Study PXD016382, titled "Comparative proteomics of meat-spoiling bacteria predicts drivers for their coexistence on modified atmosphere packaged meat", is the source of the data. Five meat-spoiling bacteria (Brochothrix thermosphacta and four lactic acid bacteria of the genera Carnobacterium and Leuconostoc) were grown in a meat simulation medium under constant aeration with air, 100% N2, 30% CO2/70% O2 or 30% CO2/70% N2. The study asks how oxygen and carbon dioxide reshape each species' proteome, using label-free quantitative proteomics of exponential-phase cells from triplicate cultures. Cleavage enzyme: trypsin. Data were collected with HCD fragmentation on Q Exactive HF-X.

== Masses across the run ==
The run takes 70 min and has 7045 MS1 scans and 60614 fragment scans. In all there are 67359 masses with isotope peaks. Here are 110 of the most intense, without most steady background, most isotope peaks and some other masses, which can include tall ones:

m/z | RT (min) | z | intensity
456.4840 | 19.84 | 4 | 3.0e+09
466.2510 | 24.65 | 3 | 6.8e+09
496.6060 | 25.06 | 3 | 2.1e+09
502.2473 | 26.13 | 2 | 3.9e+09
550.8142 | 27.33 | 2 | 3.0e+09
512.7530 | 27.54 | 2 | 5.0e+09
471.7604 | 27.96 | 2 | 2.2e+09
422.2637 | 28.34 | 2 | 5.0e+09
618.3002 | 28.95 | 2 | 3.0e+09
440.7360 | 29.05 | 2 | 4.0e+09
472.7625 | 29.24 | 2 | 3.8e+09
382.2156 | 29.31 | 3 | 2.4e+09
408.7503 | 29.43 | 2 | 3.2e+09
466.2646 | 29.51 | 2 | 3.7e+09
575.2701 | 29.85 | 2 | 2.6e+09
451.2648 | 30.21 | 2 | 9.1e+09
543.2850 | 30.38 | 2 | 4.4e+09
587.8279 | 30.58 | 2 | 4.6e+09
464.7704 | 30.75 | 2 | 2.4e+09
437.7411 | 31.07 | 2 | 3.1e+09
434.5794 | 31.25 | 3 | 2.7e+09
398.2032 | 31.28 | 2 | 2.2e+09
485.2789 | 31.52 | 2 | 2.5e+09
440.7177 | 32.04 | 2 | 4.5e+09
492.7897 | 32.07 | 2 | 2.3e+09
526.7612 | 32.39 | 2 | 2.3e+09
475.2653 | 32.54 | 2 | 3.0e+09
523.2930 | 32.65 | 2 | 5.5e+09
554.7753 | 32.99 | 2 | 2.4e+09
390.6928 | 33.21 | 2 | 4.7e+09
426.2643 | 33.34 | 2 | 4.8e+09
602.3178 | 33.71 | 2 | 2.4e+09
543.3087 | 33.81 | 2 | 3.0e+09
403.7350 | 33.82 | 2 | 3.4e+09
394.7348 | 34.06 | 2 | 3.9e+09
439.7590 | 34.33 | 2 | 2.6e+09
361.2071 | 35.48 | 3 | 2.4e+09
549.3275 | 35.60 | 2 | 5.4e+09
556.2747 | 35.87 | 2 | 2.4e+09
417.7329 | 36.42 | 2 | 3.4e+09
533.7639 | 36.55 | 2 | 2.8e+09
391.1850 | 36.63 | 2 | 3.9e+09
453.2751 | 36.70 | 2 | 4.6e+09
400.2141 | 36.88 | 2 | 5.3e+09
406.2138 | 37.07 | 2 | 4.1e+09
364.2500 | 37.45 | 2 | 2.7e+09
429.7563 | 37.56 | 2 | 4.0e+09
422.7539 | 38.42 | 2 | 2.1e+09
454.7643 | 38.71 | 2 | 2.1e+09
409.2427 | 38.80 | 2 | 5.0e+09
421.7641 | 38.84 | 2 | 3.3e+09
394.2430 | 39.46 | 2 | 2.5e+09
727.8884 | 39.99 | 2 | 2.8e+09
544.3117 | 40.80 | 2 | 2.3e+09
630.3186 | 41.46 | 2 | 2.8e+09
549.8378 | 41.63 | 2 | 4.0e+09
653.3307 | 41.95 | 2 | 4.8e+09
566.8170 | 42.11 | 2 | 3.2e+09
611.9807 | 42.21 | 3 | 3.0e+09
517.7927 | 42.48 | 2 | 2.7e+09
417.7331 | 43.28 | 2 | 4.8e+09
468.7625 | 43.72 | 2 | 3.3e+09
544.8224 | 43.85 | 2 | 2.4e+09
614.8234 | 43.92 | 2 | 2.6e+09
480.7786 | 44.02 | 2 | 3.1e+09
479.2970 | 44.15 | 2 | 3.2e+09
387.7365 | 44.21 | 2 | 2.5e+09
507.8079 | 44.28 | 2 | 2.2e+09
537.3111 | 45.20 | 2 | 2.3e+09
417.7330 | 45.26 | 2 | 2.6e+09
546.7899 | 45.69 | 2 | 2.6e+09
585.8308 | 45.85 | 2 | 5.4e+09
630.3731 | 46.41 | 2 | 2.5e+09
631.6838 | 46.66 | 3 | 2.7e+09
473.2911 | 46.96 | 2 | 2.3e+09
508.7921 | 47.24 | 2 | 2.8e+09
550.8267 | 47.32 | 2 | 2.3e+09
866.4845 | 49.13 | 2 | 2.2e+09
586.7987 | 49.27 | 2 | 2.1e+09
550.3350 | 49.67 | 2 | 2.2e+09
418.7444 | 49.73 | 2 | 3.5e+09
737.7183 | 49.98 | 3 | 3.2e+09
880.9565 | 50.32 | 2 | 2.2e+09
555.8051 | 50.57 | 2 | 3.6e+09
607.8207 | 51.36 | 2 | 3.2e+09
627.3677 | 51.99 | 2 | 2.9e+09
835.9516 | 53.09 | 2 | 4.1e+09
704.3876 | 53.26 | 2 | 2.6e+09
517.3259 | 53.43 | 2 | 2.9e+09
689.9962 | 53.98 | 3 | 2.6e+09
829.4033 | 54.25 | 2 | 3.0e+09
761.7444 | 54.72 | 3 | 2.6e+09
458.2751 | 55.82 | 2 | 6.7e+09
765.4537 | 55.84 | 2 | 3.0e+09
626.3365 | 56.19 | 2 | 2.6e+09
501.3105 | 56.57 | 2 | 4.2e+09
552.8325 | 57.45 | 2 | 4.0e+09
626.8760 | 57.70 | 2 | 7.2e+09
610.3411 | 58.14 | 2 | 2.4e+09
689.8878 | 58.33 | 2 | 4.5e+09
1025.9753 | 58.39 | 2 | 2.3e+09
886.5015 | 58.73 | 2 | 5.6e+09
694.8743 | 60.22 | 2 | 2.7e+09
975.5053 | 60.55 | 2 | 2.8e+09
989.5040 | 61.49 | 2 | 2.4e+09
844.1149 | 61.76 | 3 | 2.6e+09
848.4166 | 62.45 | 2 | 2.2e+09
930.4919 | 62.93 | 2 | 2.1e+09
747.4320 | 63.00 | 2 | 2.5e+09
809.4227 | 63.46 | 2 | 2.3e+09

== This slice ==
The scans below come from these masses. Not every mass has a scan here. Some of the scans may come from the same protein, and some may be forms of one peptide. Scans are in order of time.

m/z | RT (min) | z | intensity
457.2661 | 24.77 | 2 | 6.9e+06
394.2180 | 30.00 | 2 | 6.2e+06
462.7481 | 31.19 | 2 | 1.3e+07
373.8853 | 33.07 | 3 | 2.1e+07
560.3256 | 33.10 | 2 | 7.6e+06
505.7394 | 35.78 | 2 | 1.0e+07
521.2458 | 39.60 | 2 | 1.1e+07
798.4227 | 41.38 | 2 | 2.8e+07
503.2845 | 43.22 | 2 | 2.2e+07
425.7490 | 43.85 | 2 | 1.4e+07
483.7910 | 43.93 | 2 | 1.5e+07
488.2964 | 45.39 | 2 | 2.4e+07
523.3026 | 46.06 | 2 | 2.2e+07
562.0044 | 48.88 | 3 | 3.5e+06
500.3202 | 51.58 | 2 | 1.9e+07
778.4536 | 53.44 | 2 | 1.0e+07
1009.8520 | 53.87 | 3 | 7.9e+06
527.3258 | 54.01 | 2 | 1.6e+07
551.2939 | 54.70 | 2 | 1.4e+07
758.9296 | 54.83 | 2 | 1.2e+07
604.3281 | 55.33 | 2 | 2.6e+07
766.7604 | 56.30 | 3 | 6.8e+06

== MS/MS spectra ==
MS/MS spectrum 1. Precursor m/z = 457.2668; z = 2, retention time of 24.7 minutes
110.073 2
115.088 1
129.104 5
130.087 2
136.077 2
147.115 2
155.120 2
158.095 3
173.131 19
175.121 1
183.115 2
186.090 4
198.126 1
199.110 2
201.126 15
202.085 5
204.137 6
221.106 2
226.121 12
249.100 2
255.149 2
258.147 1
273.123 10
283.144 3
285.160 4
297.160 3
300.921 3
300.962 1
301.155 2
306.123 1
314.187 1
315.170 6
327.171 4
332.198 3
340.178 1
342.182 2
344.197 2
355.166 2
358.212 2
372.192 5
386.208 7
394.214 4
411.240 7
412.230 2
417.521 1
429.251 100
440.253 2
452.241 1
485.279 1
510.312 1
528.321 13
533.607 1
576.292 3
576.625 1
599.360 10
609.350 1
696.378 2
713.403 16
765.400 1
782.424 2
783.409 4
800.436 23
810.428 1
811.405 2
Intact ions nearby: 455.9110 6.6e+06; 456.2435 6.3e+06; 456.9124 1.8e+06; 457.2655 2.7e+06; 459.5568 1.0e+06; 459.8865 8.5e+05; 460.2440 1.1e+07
Sequence: ISNAVPQGK
Assignment confidence: confident
Peak assignments: 147.115 = y1 | 204.137 = y2 | 332.198 = y3 | 429.251 = y4 | 528.321 = y5 | 599.360 = y6 | 713.403 = y7 | 800.436 = y8 | 201.126 = b2 | 315.170 = b3 | 386.208 = b4 | 485.279 = b5 | 129.104 = y1-H2O | 130.087 = y1-NH3 | 314.187 = y3-H2O | 411.240 = y4-H2O | 696.378 = y7-NH3 | 782.424 = y8-H2O | 783.409 = y8-NH3 | 183.115 = b2-H2O | 297.160 = b3-H2O | 173.131 = a2 | 358.212 = a4 | 158.095 = internal NA-CO | 186.090 = internal NA | 198.126 = internal PQ-CO | 202.085 = internal SN | 226.121 = internal PQ | 273.123 = internal SNA | 283.144 = internal PQG | 285.160 = internal NAV | 372.192 = internal SNAV

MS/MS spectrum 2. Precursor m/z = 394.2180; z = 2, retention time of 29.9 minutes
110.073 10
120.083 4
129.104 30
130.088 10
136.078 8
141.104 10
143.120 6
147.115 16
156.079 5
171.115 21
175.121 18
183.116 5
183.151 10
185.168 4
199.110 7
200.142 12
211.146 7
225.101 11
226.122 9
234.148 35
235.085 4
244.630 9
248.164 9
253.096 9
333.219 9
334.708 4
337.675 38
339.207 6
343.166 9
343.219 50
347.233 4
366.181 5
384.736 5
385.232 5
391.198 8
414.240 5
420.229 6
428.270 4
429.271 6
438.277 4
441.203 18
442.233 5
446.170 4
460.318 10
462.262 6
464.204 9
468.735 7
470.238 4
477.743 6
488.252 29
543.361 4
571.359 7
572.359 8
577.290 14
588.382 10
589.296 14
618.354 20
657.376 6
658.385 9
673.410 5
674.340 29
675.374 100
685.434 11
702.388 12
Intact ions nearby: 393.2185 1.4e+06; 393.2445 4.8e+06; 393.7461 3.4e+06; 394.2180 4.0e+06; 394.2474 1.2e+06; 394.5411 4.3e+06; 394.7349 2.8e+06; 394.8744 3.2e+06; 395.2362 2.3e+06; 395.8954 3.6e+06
Sequence: IPLDDSK
Assignment confidence: confident
Peak assignments: 147.115 = y1 | 234.148 = y2 | 464.204 = y4 | 577.290 = y5 | 674.340 = y6 | 337.675 = y6^2+ | 211.146 = b2 | 129.104 = y1-H2O | 130.088 = y1-NH3 | 183.151 = a2 | 441.203 = internal PLDD
Another precursor seems to contribute: IGGVEVSK (2+, m/z 394.73): 171.115 = b2 | 333.219 = y3 | 462.262 = y4 | 618.354 = y6 | 675.374 = y7

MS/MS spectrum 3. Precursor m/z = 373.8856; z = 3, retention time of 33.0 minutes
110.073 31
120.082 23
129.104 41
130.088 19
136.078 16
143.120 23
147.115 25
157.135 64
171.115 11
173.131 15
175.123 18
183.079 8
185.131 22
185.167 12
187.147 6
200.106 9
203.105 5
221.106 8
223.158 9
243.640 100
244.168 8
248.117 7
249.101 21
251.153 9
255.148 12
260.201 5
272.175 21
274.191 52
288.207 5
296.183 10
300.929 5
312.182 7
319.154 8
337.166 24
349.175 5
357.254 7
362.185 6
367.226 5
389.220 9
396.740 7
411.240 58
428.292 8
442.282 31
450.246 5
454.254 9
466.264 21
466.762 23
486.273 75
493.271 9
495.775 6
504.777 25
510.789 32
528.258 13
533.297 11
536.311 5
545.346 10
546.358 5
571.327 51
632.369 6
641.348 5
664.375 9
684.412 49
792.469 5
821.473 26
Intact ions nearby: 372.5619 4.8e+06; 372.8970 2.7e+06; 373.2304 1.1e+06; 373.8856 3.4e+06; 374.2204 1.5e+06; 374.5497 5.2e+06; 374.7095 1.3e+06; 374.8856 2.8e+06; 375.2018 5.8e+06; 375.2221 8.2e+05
Sequence: VAQHIEGLPR
Assignment confidence: confident
Peak assignments: 175.123 = y1 | 272.175 = y2 | 442.282 = y4 | 571.327 = y5 | 684.412 = y6 | 821.473 = y7 | 411.240 = y7^2+ | 510.789 = y9^2+ | 171.115 = b2 | 255.148 = y2-NH3 | 466.264 = y8-H2O^2+ | 466.762 = y8-NH3^2+ | 143.120 = a2 | 337.166 = internal AQH | 110.073 = imm. H

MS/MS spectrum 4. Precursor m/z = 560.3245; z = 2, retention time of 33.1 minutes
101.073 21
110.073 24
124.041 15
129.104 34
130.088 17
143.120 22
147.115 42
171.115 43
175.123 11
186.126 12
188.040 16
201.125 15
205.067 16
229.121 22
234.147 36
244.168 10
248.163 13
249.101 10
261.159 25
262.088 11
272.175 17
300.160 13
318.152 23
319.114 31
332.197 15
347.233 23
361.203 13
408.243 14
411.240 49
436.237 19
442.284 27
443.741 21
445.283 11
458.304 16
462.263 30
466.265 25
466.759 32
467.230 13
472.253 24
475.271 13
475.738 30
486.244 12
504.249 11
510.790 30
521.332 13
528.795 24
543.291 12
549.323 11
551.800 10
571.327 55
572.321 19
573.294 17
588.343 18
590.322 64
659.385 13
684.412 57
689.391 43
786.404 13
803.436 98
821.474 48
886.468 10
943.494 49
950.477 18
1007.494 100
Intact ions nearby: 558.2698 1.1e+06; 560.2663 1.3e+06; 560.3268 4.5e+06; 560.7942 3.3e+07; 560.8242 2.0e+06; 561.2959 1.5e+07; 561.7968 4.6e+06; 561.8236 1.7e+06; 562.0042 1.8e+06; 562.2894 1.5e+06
The same neutral mass as scan 3, in a different charge state and at about the same time. The peaks in common include scan 3's y1, y2, y4, y5, y6, y7, y7^2+ and y9^2+.
Sequence: VAQHIEGLPR
Assignment confidence: confident
Peak assignments: 175.123 = y1 | 272.175 = y2 | 442.284 = y4 | 571.327 = y5 | 684.412 = y6 | 821.474 = y7 | 411.240 = y7^2+ | 475.271 = y8^2+ | 510.790 = y9^2+ | 171.115 = b2 | 436.237 = b4 | 549.323 = b5 | 466.265 = y8-H2O^2+ | 466.759 = y8-NH3^2+ | 143.120 = a2 | 408.243 = a4 | 300.160 = internal IEG | 101.073 = imm. Q | 110.073 = imm. H

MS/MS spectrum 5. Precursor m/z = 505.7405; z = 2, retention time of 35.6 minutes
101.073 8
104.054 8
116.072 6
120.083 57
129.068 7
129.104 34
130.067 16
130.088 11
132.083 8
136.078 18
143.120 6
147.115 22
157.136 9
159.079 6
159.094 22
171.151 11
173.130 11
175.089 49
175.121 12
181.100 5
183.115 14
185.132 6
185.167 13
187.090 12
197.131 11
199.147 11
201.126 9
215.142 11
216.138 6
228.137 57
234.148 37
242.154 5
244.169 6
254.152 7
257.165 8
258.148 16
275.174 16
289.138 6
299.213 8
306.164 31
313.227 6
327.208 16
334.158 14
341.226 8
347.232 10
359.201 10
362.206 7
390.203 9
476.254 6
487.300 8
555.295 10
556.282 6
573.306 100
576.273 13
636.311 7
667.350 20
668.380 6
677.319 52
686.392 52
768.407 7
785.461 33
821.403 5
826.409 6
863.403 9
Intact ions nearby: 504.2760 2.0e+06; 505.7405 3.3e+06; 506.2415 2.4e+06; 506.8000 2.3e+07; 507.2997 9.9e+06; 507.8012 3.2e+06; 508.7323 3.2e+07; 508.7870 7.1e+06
Sequence: FWTADDQK
Assignment confidence: confident
Peak assignments: 147.115 = y1 | 275.174 = y2 | 390.203 = y3 | 576.273 = y5 | 677.319 = y6 | 863.403 = y7 | 334.158 = b2 | 129.104 = y1-H2O | 130.088 = y1-NH3 | 257.165 = y2-H2O | 258.148 = y2-NH3 | 306.164 = a2 | 101.073 = imm. Q | 120.083 = imm. F | 159.094 = imm. W

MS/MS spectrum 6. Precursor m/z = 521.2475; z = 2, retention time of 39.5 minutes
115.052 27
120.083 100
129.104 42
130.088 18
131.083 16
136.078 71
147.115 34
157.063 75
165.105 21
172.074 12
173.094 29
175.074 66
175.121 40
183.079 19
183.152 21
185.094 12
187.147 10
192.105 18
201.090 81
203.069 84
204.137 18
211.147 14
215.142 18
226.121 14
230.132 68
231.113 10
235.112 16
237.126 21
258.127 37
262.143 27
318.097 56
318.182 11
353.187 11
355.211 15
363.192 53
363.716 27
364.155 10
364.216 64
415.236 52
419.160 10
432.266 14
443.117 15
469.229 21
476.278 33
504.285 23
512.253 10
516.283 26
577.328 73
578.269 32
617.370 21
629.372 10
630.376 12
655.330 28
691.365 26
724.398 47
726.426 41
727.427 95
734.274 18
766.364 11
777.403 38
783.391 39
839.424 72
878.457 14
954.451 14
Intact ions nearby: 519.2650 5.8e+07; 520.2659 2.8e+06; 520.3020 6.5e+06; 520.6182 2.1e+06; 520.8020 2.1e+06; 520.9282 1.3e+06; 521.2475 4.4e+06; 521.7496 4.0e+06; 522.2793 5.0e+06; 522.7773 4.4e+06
Sequence: SDDFTLTDK
Assignment confidence: confident
Peak assignments: 147.115 = y1 | 262.143 = y2 | 363.192 = y3 | 476.278 = y4 | 577.328 = y5 | 724.398 = y6 | 839.424 = y7 | 954.451 = y8 | 203.069 = b2 | 318.097 = b3 | 129.104 = y1-H2O | 130.088 = y1-NH3 | 230.132 = y4-NH3^2+ | 175.074 = a2 | 364.155 = internal DFT | 120.083 = imm. F
Another precursor seems to contribute: EALPLTPNGK (2+, m/z 520.30): 201.090 = b2 | 204.137 = y2 | 318.182 = y3 | 415.236 = y4 | 516.283 = y5 | 629.372 = y6 | 726.426 = y7

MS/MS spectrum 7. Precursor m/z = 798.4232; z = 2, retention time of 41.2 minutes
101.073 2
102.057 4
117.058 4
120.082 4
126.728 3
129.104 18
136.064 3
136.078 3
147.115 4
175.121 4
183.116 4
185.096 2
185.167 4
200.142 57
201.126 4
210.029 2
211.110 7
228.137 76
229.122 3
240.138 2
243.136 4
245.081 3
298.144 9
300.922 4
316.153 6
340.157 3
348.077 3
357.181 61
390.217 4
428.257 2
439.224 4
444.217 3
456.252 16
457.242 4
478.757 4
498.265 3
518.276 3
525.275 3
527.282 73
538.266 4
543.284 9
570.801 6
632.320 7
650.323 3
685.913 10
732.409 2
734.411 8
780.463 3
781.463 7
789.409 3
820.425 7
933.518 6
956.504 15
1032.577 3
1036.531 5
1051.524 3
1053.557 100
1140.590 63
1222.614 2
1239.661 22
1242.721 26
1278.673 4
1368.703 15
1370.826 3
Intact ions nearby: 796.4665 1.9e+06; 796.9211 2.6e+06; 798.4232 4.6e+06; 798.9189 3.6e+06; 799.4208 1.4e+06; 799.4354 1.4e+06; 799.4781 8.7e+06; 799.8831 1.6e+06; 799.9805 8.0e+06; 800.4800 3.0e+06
Sequence: NIEVSPPNINQSQR
Assignment confidence: confident
Peak assignments: 175.121 = y1 | 390.217 = y3 | 518.276 = y4 | 632.320 = y5 | 956.504 = y8 | 478.757 = y8^2+ | 1053.557 = y9 | 527.282 = y9^2+ | 1140.590 = y10 | 570.801 = y10^2+ | 1239.661 = y11 | 1368.703 = y12 | 228.137 = b2 | 357.181 = b3 | 456.252 = b4 | 543.284 = b5 | 1036.531 = y9-NH3 | 211.110 = b2-NH3 | 340.157 = b3-NH3 | 439.224 = b4-NH3 | 525.275 = b5-H2O | 200.142 = a2 | 428.257 = a4 | 789.409 = precursor-H2O^2+ | 185.096 = internal SP | 201.126 = internal EV-CO | 229.122 = internal EV | 243.136 = internal IE | 298.144 = internal EVS-H2O | 316.153 = internal EVS | 101.073 = imm. Q | 102.057 = imm. E

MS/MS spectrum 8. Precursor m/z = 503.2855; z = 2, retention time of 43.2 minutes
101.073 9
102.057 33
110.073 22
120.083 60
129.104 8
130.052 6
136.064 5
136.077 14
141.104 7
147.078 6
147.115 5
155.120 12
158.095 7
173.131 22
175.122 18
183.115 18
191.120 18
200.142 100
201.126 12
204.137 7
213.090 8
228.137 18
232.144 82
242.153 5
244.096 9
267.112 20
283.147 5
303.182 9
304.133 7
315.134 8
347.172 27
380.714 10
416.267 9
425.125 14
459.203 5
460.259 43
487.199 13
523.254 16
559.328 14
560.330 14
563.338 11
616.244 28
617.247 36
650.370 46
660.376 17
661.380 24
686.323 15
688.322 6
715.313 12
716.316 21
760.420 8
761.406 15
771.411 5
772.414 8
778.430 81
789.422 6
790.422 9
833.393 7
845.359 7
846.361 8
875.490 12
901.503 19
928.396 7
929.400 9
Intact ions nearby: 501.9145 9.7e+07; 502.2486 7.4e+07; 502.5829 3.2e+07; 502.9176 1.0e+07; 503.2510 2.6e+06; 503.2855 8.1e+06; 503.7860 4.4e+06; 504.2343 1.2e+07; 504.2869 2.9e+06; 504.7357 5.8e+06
Sequence: NIQSFIQR
Assignment confidence: confident
Peak assignments: 175.122 = y1 | 303.182 = y2 | 416.267 = y3 | 563.338 = y4 | 650.370 = y5 | 778.430 = y6 | 228.137 = b2 | 158.095 = y1-NH3 | 760.420 = y6-H2O | 761.406 = y6-NH3 | 380.714 = y6-H2O^2+ | 200.142 = a2 | 101.073 = imm. Q | 120.083 = imm. F
Another precursor seems to contribute: HEGYEVETVLDGR (3+, m/z 501.91): 232.144 = y2 | 267.112 = b2 | 347.172 = y3 | 460.259 = y4 | 487.199 = b4 | 559.328 = y5 | 616.244 = b5 | 660.376 = y6 | 715.313 = b6 | 789.422 = y7

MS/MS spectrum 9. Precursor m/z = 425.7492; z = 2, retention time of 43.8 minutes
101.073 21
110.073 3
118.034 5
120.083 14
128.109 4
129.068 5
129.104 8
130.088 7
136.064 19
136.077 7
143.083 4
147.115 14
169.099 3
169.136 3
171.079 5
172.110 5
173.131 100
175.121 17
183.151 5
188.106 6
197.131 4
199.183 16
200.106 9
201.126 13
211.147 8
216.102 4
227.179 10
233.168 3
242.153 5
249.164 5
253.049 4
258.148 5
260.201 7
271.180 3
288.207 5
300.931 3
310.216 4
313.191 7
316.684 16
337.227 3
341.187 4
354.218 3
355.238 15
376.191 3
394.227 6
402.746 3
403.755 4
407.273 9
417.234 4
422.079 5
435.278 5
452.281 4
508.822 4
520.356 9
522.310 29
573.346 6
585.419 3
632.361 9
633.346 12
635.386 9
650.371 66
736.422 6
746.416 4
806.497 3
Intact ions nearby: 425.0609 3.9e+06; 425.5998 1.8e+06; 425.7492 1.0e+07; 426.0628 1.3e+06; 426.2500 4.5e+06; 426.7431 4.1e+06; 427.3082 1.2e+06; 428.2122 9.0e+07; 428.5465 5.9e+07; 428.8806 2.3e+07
Sequence: SIQSFIR
Assignment confidence: confident
Peak assignments: 175.121 = y1 | 288.207 = y2 | 435.278 = y3 | 522.310 = y4 | 650.371 = y5 | 201.126 = b2 | 271.180 = y2-NH3 | 632.361 = y5-H2O | 633.346 = y5-NH3 | 316.684 = y5-H2O^2+ | 173.131 = a2 | 417.234 = precursor-NH3^2+ | 188.106 = internal QS-CO | 216.102 = internal QS | 242.153 = internal IQ | 101.073 = imm. Q | 120.083 = imm. F

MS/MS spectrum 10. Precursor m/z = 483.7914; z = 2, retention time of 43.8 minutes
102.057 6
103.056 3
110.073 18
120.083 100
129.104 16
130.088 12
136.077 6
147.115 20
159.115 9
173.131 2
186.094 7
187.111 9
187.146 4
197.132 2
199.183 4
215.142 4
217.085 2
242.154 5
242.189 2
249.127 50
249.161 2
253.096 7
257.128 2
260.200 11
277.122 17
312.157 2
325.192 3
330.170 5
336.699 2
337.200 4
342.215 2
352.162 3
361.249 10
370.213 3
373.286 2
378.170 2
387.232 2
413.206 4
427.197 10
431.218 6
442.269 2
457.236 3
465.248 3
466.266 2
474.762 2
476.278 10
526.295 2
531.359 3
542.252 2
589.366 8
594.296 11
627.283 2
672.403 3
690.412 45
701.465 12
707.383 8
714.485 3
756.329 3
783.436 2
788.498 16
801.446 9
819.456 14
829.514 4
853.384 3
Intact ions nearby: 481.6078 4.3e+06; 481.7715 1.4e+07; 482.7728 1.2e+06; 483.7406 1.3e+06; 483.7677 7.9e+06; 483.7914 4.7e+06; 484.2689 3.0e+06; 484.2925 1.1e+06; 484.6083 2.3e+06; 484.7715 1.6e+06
Sequence: HDVIEILK
Assignment confidence: confident
Peak assignments: 147.115 = y1 | 260.200 = y2 | 373.286 = y3 | 714.485 = y6 | 829.514 = y7 | 253.096 = b2 | 352.162 = b3 | 465.248 = b4 | 594.296 = b5 | 707.383 = b6 | 129.104 = y1-H2O | 130.088 = y1-NH3 | 242.189 = y2-H2O | 102.057 = imm. E | 110.073 = imm. H
Another precursor seems to contribute: FETLDTLK (2+, m/z 483.77): 277.122 = b2 | 361.249 = y3 | 378.170 = b3 | 476.278 = y4 | 589.366 = y5 | 690.412 = y6 | 819.456 = y7

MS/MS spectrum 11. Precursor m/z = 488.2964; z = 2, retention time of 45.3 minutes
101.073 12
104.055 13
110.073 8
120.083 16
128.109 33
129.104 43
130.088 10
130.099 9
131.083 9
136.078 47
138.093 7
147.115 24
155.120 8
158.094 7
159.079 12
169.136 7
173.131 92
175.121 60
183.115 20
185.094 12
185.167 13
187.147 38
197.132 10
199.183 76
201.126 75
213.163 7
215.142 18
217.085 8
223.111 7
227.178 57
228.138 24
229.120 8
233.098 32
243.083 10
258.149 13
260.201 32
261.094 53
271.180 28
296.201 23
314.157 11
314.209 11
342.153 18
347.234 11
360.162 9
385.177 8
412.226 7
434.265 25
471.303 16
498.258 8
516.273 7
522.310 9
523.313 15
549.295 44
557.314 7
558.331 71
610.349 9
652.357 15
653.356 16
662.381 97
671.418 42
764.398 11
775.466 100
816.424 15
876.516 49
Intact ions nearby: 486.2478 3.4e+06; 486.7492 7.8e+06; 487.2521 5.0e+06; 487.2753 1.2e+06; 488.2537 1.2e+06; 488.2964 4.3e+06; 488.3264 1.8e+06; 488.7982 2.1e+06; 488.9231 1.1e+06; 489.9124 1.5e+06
Sequence: VTILDSSLK
Assignment confidence: confident
Peak assignments: 147.115 = y1 | 260.201 = y2 | 347.234 = y3 | 434.265 = y4 | 549.295 = y5 | 662.381 = y6 | 775.466 = y7 | 876.516 = y8 | 201.126 = b2 | 314.209 = b3 | 129.104 = y1-H2O | 130.088 = y1-NH3 | 183.115 = b2-H2O | 296.201 = b3-H2O | 173.131 = a2

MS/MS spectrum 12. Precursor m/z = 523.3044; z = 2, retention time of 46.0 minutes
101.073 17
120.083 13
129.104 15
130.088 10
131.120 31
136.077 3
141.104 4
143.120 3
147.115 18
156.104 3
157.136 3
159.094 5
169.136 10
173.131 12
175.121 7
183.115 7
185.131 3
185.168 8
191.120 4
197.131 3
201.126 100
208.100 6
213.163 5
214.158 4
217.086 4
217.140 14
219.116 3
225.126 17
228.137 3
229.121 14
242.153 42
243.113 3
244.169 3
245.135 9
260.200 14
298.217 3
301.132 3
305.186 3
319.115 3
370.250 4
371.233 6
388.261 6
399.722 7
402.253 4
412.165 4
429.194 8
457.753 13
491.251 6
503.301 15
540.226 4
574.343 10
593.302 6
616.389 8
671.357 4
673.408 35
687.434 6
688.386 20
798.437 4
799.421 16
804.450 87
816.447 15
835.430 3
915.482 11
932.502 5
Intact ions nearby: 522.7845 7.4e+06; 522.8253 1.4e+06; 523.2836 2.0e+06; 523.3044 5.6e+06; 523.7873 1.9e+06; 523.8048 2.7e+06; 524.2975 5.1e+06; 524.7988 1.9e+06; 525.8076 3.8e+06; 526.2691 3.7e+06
Sequence: LQMGLTNIR
Assignment confidence: confident
Peak assignments: 175.121 = y1 | 402.253 = y3 | 503.301 = y4 | 616.389 = y5 | 673.408 = y6 | 804.450 = y7 | 932.502 = y8 | 242.153 = b2 | 915.482 = y8-NH3 | 457.753 = y8-H2O^2+ | 225.126 = b2-NH3 | 214.158 = a2 | 101.073 = imm. Q

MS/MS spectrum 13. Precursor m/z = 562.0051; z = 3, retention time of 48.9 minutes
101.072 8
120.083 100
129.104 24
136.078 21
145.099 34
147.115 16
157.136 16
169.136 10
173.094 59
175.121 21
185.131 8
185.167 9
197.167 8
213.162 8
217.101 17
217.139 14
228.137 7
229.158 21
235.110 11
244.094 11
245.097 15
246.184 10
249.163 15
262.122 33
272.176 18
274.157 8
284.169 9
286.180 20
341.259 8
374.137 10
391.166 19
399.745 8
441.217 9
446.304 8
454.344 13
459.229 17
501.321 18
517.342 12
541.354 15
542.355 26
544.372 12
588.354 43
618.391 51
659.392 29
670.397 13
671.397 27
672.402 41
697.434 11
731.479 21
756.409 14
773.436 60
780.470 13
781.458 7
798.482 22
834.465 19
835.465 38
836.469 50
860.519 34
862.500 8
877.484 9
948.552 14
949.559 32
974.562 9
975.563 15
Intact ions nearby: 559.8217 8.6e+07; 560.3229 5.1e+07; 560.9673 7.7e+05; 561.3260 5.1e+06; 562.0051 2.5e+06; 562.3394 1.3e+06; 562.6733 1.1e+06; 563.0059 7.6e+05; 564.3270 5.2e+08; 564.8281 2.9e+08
Sequence: KVLIQDTLNASNVLR
Assignment confidence: confident
Peak assignments: 175.121 = y1 | 501.321 = y4 | 588.354 = y5 | 659.392 = y6 | 773.436 = y7 | 341.259 = b3 | 454.344 = b4 | 697.434 = b6 | 798.482 = b7 | 399.745 = b7^2+ | 756.409 = y7-NH3 | 780.470 = b7-H2O | 781.458 = b7-NH3 | 101.072 = imm. Q
Another precursor seems to contribute: FNEITASLVK (2+, m/z 561.32): 147.115 = y1 | 246.184 = y2 | 262.122 = b2 | 391.166 = b3 | 446.304 = y4 | 517.342 = y5 | 618.391 = y6 | 731.479 = y7 | 860.519 = y8 | 974.562 = y9

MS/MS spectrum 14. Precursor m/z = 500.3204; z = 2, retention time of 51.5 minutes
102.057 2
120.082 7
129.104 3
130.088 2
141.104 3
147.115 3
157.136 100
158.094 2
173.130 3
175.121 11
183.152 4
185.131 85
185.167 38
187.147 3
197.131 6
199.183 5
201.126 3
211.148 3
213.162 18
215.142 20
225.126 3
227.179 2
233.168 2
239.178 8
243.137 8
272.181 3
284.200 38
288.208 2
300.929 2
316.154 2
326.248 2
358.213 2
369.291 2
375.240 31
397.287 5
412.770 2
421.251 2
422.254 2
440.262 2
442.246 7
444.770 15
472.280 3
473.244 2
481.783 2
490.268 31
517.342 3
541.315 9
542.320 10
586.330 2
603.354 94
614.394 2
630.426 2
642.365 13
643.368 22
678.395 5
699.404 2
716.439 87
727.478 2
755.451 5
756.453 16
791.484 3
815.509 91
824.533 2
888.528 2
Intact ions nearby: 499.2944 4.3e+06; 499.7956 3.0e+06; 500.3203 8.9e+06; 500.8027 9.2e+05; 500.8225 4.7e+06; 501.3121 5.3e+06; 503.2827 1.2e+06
Sequence: AIVIIDSIR
Assignment confidence: confident
Peak assignments: 175.121 = y1 | 288.208 = y2 | 375.240 = y3 | 490.268 = y4 | 603.354 = y5 | 716.439 = y6 | 815.509 = y7 | 185.131 = b2 | 284.200 = b3 | 397.287 = b4 | 158.094 = y1-NH3 | 358.213 = y3-NH3 | 473.244 = y4-NH3 | 586.330 = y5-NH3 | 157.136 = a2 | 369.291 = a4 | 173.130 = internal SI-CO | 185.167 = internal IV-CO | 199.183 = internal II-CO | 201.126 = internal SI | 213.162 = internal IV | 227.179 = internal II | 316.154 = internal IDS | 326.248 = internal IVI

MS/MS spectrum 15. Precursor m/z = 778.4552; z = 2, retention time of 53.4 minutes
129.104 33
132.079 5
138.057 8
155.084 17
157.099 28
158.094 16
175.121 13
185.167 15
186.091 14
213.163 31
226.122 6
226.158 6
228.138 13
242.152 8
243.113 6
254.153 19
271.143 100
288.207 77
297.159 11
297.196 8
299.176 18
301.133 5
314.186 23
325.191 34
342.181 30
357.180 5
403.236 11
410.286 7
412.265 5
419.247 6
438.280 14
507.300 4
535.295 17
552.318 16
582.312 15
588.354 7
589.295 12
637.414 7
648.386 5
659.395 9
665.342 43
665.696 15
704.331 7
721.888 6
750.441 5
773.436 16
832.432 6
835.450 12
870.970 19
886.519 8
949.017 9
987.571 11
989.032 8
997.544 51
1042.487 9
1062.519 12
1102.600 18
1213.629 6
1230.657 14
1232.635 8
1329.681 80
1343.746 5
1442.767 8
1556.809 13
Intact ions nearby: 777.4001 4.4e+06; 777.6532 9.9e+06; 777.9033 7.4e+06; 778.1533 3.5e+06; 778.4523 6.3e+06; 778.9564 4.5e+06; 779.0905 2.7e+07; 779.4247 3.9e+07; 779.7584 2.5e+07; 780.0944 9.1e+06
Relative to scan 13, this peptide measures about 128.10 Da lighter. Recurring here: that scan's y1, y5, y6 and y7. Moved by the same mass: scan 13's b3 to 213.163 (b2 here).
Sequence: VLIQDTLNASNVLR
Assignment confidence: confident
Peak assignments: 175.121 = y1 | 288.207 = y2 | 588.354 = y5 | 659.395 = y6 | 773.436 = y7 | 886.519 = y8 | 987.571 = y9 | 1102.600 = y10 | 1230.657 = y11 | 1343.746 = y12 | 213.163 = b2 | 158.094 = y1-NH3 | 1213.629 = y11-NH3 | 185.167 = a2 | 299.176 = internal LNA | 357.180 = internal IQD
Another precursor seems to contribute: GVNAPGVAINLPGITEKDADDIR (3+, m/z 779.09): 157.099 = b2 | 271.143 = b3 | 342.181 = b4 | 403.236 = y3 | 704.331 = y6 | 832.432 = y7 | 1062.519 = y9 | 1232.635 = y11 | 1329.681 = y12 | 1442.767 = y13 | 1556.809 = y14

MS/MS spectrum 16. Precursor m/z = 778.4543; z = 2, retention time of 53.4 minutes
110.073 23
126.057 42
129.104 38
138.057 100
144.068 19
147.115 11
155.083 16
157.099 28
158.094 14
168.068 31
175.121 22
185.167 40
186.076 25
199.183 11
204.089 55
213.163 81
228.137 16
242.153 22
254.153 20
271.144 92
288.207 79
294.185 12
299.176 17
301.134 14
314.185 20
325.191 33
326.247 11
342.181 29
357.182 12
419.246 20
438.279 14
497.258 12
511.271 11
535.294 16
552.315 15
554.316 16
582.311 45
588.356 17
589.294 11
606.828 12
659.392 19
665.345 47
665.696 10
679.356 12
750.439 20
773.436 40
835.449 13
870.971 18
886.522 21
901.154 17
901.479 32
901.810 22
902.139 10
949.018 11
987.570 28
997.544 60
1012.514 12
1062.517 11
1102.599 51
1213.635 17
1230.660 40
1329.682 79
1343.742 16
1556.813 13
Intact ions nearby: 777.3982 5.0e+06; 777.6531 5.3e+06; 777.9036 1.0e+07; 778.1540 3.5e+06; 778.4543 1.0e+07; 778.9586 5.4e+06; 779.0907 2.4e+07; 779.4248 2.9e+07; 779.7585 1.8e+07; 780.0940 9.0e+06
The same precursor as scan 15 and at about the same time. Shared peaks include that scan's y5, y6, y7, y8, y9, y10, y11 and y12.
Sequence: VLIQDTLNASNVLR
Assignment confidence: confident
Peak assignments: 175.121 = y1 | 288.207 = y2 | 588.356 = y5 | 659.392 = y6 | 773.436 = y7 | 886.522 = y8 | 987.570 = y9 | 1102.599 = y10 | 1230.660 = y11 | 1343.742 = y12 | 213.163 = b2 | 326.247 = b3 | 158.094 = y1-NH3 | 1213.635 = y11-NH3 | 606.828 = y11-H2O^2+ | 552.315 = b5-NH3 | 185.167 = a2 | 299.176 = internal LNA | 357.182 = internal IQD
Another precursor seems to contribute: GVNAPGVAINLPGITEKDADDIR (3+, m/z 779.09): 157.099 = b2 | 271.144 = b3 | 342.181 = b4 | 1062.517 = y9 | 1329.682 = y12 | 1556.813 = y14

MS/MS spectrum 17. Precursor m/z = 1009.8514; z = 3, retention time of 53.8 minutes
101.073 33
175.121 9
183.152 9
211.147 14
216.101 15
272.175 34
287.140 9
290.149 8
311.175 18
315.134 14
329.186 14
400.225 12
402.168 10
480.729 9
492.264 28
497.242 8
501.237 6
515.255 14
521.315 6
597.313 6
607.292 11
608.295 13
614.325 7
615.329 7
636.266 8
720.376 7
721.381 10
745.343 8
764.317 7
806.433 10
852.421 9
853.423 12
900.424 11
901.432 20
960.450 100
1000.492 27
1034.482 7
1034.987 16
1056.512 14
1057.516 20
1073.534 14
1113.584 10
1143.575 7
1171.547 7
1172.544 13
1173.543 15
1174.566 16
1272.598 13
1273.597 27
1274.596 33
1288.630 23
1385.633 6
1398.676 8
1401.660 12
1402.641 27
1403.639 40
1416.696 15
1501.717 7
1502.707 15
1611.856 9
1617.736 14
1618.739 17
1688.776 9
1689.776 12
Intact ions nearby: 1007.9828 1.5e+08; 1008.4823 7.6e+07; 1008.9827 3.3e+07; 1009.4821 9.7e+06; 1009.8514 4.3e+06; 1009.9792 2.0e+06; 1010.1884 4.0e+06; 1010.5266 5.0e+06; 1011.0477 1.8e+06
Sequence: NYSTHAAGVVLSSEPLINTLPVQSGSDDR
Assignment confidence: fairly confident
Peak assignments: 175.121 = y1 | 290.149 = y2 | 636.266 = y6 | 960.450 = y9 | 480.729 = y9^2+ | 1073.534 = y10 | 1288.630 = y12 | 1611.856 = y15 | 806.433 = y15^2+ | 745.343 = b7 | 901.432 = b9 | 1000.492 = b10 | 1113.584 = b11 | 1416.696 = b14 | 1056.512 = y10-NH3 | 1398.676 = b14-H2O | 311.175 = internal INT-H2O | 329.186 = internal INT | 101.073 = imm. Q

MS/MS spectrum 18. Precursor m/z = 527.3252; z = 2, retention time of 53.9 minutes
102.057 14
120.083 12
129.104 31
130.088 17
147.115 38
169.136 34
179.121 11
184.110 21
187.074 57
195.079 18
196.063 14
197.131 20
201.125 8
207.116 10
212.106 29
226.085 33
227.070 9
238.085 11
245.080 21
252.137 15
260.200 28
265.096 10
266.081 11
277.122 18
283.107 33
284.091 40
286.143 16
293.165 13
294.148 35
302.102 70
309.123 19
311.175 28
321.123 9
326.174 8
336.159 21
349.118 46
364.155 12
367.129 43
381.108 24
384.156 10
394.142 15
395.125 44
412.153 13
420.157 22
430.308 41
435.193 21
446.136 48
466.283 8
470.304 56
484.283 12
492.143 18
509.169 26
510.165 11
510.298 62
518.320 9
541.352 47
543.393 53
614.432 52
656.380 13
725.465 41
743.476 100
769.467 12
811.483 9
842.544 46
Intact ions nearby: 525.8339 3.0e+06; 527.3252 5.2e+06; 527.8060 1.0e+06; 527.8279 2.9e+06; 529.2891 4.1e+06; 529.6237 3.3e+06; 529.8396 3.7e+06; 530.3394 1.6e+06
Sequence: NPVEALGLLK
Assignment confidence: confident
Peak assignments: 147.115 = y1 | 260.200 = y2 | 430.308 = y4 | 543.393 = y5 | 614.432 = y6 | 743.476 = y7 | 842.544 = y8 | 470.304 = y9^2+ | 212.106 = b2 | 311.175 = b3 | 129.104 = y1-H2O | 130.088 = y1-NH3 | 725.465 = y7-H2O | 195.079 = b2-NH3 | 293.165 = b3-H2O | 294.148 = b3-NH3 | 184.110 = a2 | 518.320 = precursor-H2O^2+ | 326.174 = internal PVE | 510.298 = internal PVEAL | 102.057 = imm. E

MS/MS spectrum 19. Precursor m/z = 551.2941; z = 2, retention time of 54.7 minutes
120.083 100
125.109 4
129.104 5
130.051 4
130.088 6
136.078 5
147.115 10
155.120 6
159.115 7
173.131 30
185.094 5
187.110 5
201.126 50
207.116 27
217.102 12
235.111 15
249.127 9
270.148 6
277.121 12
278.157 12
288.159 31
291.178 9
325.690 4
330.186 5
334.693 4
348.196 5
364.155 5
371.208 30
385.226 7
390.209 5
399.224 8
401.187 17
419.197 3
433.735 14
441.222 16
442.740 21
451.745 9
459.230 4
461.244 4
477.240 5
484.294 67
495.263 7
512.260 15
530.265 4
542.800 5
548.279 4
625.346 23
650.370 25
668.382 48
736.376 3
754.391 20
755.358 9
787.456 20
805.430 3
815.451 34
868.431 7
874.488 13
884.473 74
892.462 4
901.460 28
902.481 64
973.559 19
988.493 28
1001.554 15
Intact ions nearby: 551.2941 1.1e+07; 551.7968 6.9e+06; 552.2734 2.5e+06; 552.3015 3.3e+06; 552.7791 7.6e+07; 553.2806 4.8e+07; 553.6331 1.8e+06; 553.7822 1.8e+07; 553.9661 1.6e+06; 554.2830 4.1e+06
Sequence: LSFELAYMK
Assignment confidence: confident
Peak assignments: 147.115 = y1 | 278.157 = y2 | 441.222 = y3 | 512.260 = y4 | 625.346 = y5 | 754.391 = y6 | 901.460 = y7 | 988.493 = y8 | 201.126 = b2 | 348.196 = b3 | 477.240 = b4 | 129.104 = y1-H2O | 130.088 = y1-NH3 | 736.376 = y6-H2O | 330.186 = b3-H2O | 459.230 = b4-H2O | 173.131 = a2 | 364.155 = internal SFE | 390.209 = internal FEL | 461.244 = internal FELA | 120.083 = imm. F | 136.078 = imm. Y

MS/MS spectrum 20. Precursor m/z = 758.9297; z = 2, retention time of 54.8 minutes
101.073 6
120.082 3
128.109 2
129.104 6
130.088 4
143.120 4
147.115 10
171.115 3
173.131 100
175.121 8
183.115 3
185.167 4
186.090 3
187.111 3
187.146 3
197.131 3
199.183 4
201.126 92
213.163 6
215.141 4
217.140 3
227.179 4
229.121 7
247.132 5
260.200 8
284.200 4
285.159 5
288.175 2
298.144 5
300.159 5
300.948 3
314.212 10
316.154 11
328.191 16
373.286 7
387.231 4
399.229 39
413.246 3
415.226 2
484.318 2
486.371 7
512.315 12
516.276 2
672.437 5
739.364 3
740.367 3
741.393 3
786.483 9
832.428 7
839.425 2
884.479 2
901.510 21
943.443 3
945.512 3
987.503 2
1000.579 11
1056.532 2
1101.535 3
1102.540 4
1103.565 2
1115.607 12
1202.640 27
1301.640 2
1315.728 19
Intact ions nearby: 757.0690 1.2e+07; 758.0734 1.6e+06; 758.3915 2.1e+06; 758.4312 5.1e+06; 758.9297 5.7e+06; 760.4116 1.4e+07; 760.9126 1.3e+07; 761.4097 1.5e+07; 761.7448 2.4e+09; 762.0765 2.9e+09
Sequence: TVLSDVDNGELLLK isolated at M+1
Assignment confidence: confident
Peak assignments: 147.115 = y1 | 260.200 = y2 | 373.286 = y3 | 486.371 = y4 | 672.437 = y6 | 786.483 = y7 | 901.510 = y8 | 1000.579 = y9 | 1115.607 = y10 | 1202.640 = y11 | 1315.728 = y12 | 201.126 = b2 | 314.212 = b3 | 516.276 = b5 | 129.104 = y1-H2O | 130.088 = y1-NH3 | 884.479 = y8-NH3 | 183.115 = b2-H2O | 173.131 = a2 | 185.167 = internal VL-CO | 199.183 = internal LL-CO | 213.163 = internal VL | 227.179 = internal LL | 298.144 = internal LSD-H2O | 300.159 = internal GEL | 316.154 = internal LSD | 413.246 = internal GELL | 415.226 = internal VLSD

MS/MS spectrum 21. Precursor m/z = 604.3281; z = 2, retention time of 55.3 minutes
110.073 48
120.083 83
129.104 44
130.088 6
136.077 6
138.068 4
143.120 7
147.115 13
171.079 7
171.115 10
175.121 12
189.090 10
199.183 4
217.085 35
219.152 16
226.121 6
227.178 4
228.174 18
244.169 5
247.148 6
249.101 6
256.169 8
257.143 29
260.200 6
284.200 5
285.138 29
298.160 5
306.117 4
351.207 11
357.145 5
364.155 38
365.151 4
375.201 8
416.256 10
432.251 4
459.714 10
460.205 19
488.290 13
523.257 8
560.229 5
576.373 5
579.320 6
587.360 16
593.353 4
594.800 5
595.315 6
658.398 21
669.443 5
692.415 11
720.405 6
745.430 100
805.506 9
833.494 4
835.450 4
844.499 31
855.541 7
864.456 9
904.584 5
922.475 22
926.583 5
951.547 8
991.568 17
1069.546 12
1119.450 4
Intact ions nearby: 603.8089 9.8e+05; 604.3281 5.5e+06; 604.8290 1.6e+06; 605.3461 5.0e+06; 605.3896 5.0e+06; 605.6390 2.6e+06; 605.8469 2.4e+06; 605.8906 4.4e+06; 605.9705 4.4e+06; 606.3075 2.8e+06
Sequence: TDFVSAVLAER
Assignment confidence: confident
Peak assignments: 175.121 = y1 | 375.201 = y3 | 488.290 = y4 | 587.360 = y5 | 658.398 = y6 | 745.430 = y7 | 844.499 = y8 | 991.568 = y9 | 217.085 = b2 | 364.155 = b3 | 189.090 = a2 | 595.315 = precursor-H2O^2+ | 143.120 = internal AV-CO | 171.115 = internal AV | 219.152 = internal FV-CO | 247.148 = internal FV | 284.200 = internal AVL | 120.083 = imm. F

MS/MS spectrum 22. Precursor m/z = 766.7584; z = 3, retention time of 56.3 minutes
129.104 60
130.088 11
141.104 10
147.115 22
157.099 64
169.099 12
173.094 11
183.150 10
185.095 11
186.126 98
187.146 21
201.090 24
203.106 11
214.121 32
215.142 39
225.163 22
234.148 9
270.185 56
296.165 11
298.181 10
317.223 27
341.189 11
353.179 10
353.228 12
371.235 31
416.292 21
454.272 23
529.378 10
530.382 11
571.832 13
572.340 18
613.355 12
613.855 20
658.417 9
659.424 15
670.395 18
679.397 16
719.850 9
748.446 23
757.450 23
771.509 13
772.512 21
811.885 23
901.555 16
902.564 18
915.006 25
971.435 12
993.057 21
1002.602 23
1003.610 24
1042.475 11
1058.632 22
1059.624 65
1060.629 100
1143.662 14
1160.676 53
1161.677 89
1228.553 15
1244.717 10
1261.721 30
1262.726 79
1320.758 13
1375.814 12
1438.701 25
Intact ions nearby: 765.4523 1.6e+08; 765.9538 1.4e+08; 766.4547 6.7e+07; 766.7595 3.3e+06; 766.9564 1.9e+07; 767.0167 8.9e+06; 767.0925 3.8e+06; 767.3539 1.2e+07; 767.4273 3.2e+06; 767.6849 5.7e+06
Sequence: EAIGVNLSGHPLDTYSALIISK
Assignment confidence: fairly confident
Peak assignments: 147.115 = y1 | 234.148 = y2 | 1320.758 = y12 | 915.006 = y17^2+ | 993.057 = y19^2+ | 201.090 = b2 | 129.104 = y1-H2O | 130.088 = y1-NH3 | 296.165 = b3-H2O | 173.094 = a2
Another precursor seems to contribute: GVLTTGTEIEIVGLK (2+, m/z 765.45): 157.099 = b2 | 270.185 = b3 | 317.223 = y3 | 371.235 = b4 | 416.292 = y4 | 529.378 = y5 | 771.509 = y7

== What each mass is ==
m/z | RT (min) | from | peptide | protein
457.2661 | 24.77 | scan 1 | ISNAVPQGK | DNA polymerase III subunit alpha (A0A9Q3SWG0)
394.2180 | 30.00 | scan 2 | IPLDDSK | DNA polymerase III subunit alpha (A0A9Q3SWG0)
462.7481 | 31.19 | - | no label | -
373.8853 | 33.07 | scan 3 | VAQHIEGLPR | DNA polymerase III subunit alpha (A0A9Q3SWG0)
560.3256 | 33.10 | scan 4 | VAQHIEGLPR | DNA polymerase III subunit alpha (A0A9Q3SWG0)
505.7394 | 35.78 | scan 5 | FWTADDQK | DNA polymerase III subunit alpha (A0A9Q3SWG0)
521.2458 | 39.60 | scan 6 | SDDFTLTDK | DNA polymerase III subunit alpha (A0A9Q3SWG0)
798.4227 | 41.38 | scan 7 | NIEVSPPNINQSQR | DNA polymerase III subunit alpha (A0A9Q3SWG0)
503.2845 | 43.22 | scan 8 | NIQSFIQR | DNA polymerase III subunit alpha (A0A9Q3SWG0)
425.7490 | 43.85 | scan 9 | SIQSFIR | DNA polymerase III subunit alpha (A0A9Q3SWG0)
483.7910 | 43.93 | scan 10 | HDVIEILK | DNA polymerase III subunit alpha (A0A9Q3SWG0)
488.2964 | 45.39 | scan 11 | VTILDSSLK | DNA polymerase III subunit alpha (A0A9Q3SWG0)
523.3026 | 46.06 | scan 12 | LQMGLTNIR | DNA polymerase III subunit alpha (A0A9Q3SWG0)
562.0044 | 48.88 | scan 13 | KVLIQDTLNASNVLR | DNA polymerase III subunit alpha (A0A9Q3SWG0)
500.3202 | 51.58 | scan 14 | AIVIIDSIR | DNA polymerase III subunit alpha (A0A9Q3SWG0)
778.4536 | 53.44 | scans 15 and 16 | VLIQDTLNASNVLR | DNA polymerase III subunit alpha (A0A9Q3SWG0)
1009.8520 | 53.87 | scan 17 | NYSTHAAGVVLSSEPLINTLPVQSGSDDR | DNA polymerase III subunit alpha (A0A9Q3SWG0)
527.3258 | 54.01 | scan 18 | NPVEALGLLK | DNA polymerase III subunit alpha (A0A9Q3SWG0)
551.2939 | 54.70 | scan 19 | LSFELAYMK | DNA polymerase III subunit alpha (A0A9Q3SWG0)
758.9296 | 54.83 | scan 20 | TVLSDVDNGELLLK isolated at M+1 | DNA polymerase III subunit alpha (A0A9Q3SWG0)
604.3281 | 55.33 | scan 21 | TDFVSAVLAER | DNA polymerase III subunit alpha (A0A9Q3SWG0)
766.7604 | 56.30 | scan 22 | EAIGVNLSGHPLDTYSALIISK | DNA polymerase III subunit alpha (A0A9Q3SWG0)

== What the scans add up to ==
- Scans 1, 2, 3, 4, 5, 6, 7, 8, 9, 10, 11, 12, 13, 14, 15, 16, 17, 18, 19, 20, 21 and 22: 20 peptides of DNA polymerase III subunit alpha (KIJ12_07695, A0A9Q3SWG0). These scans cover residues 446-454, 458-525, 533-542, 574-580, 630-637, 644-652, 745-753, 786-816, 820-830, 838-844, 901-909, 915-936, 953-961 and 1056-1063 of its 1115 residues.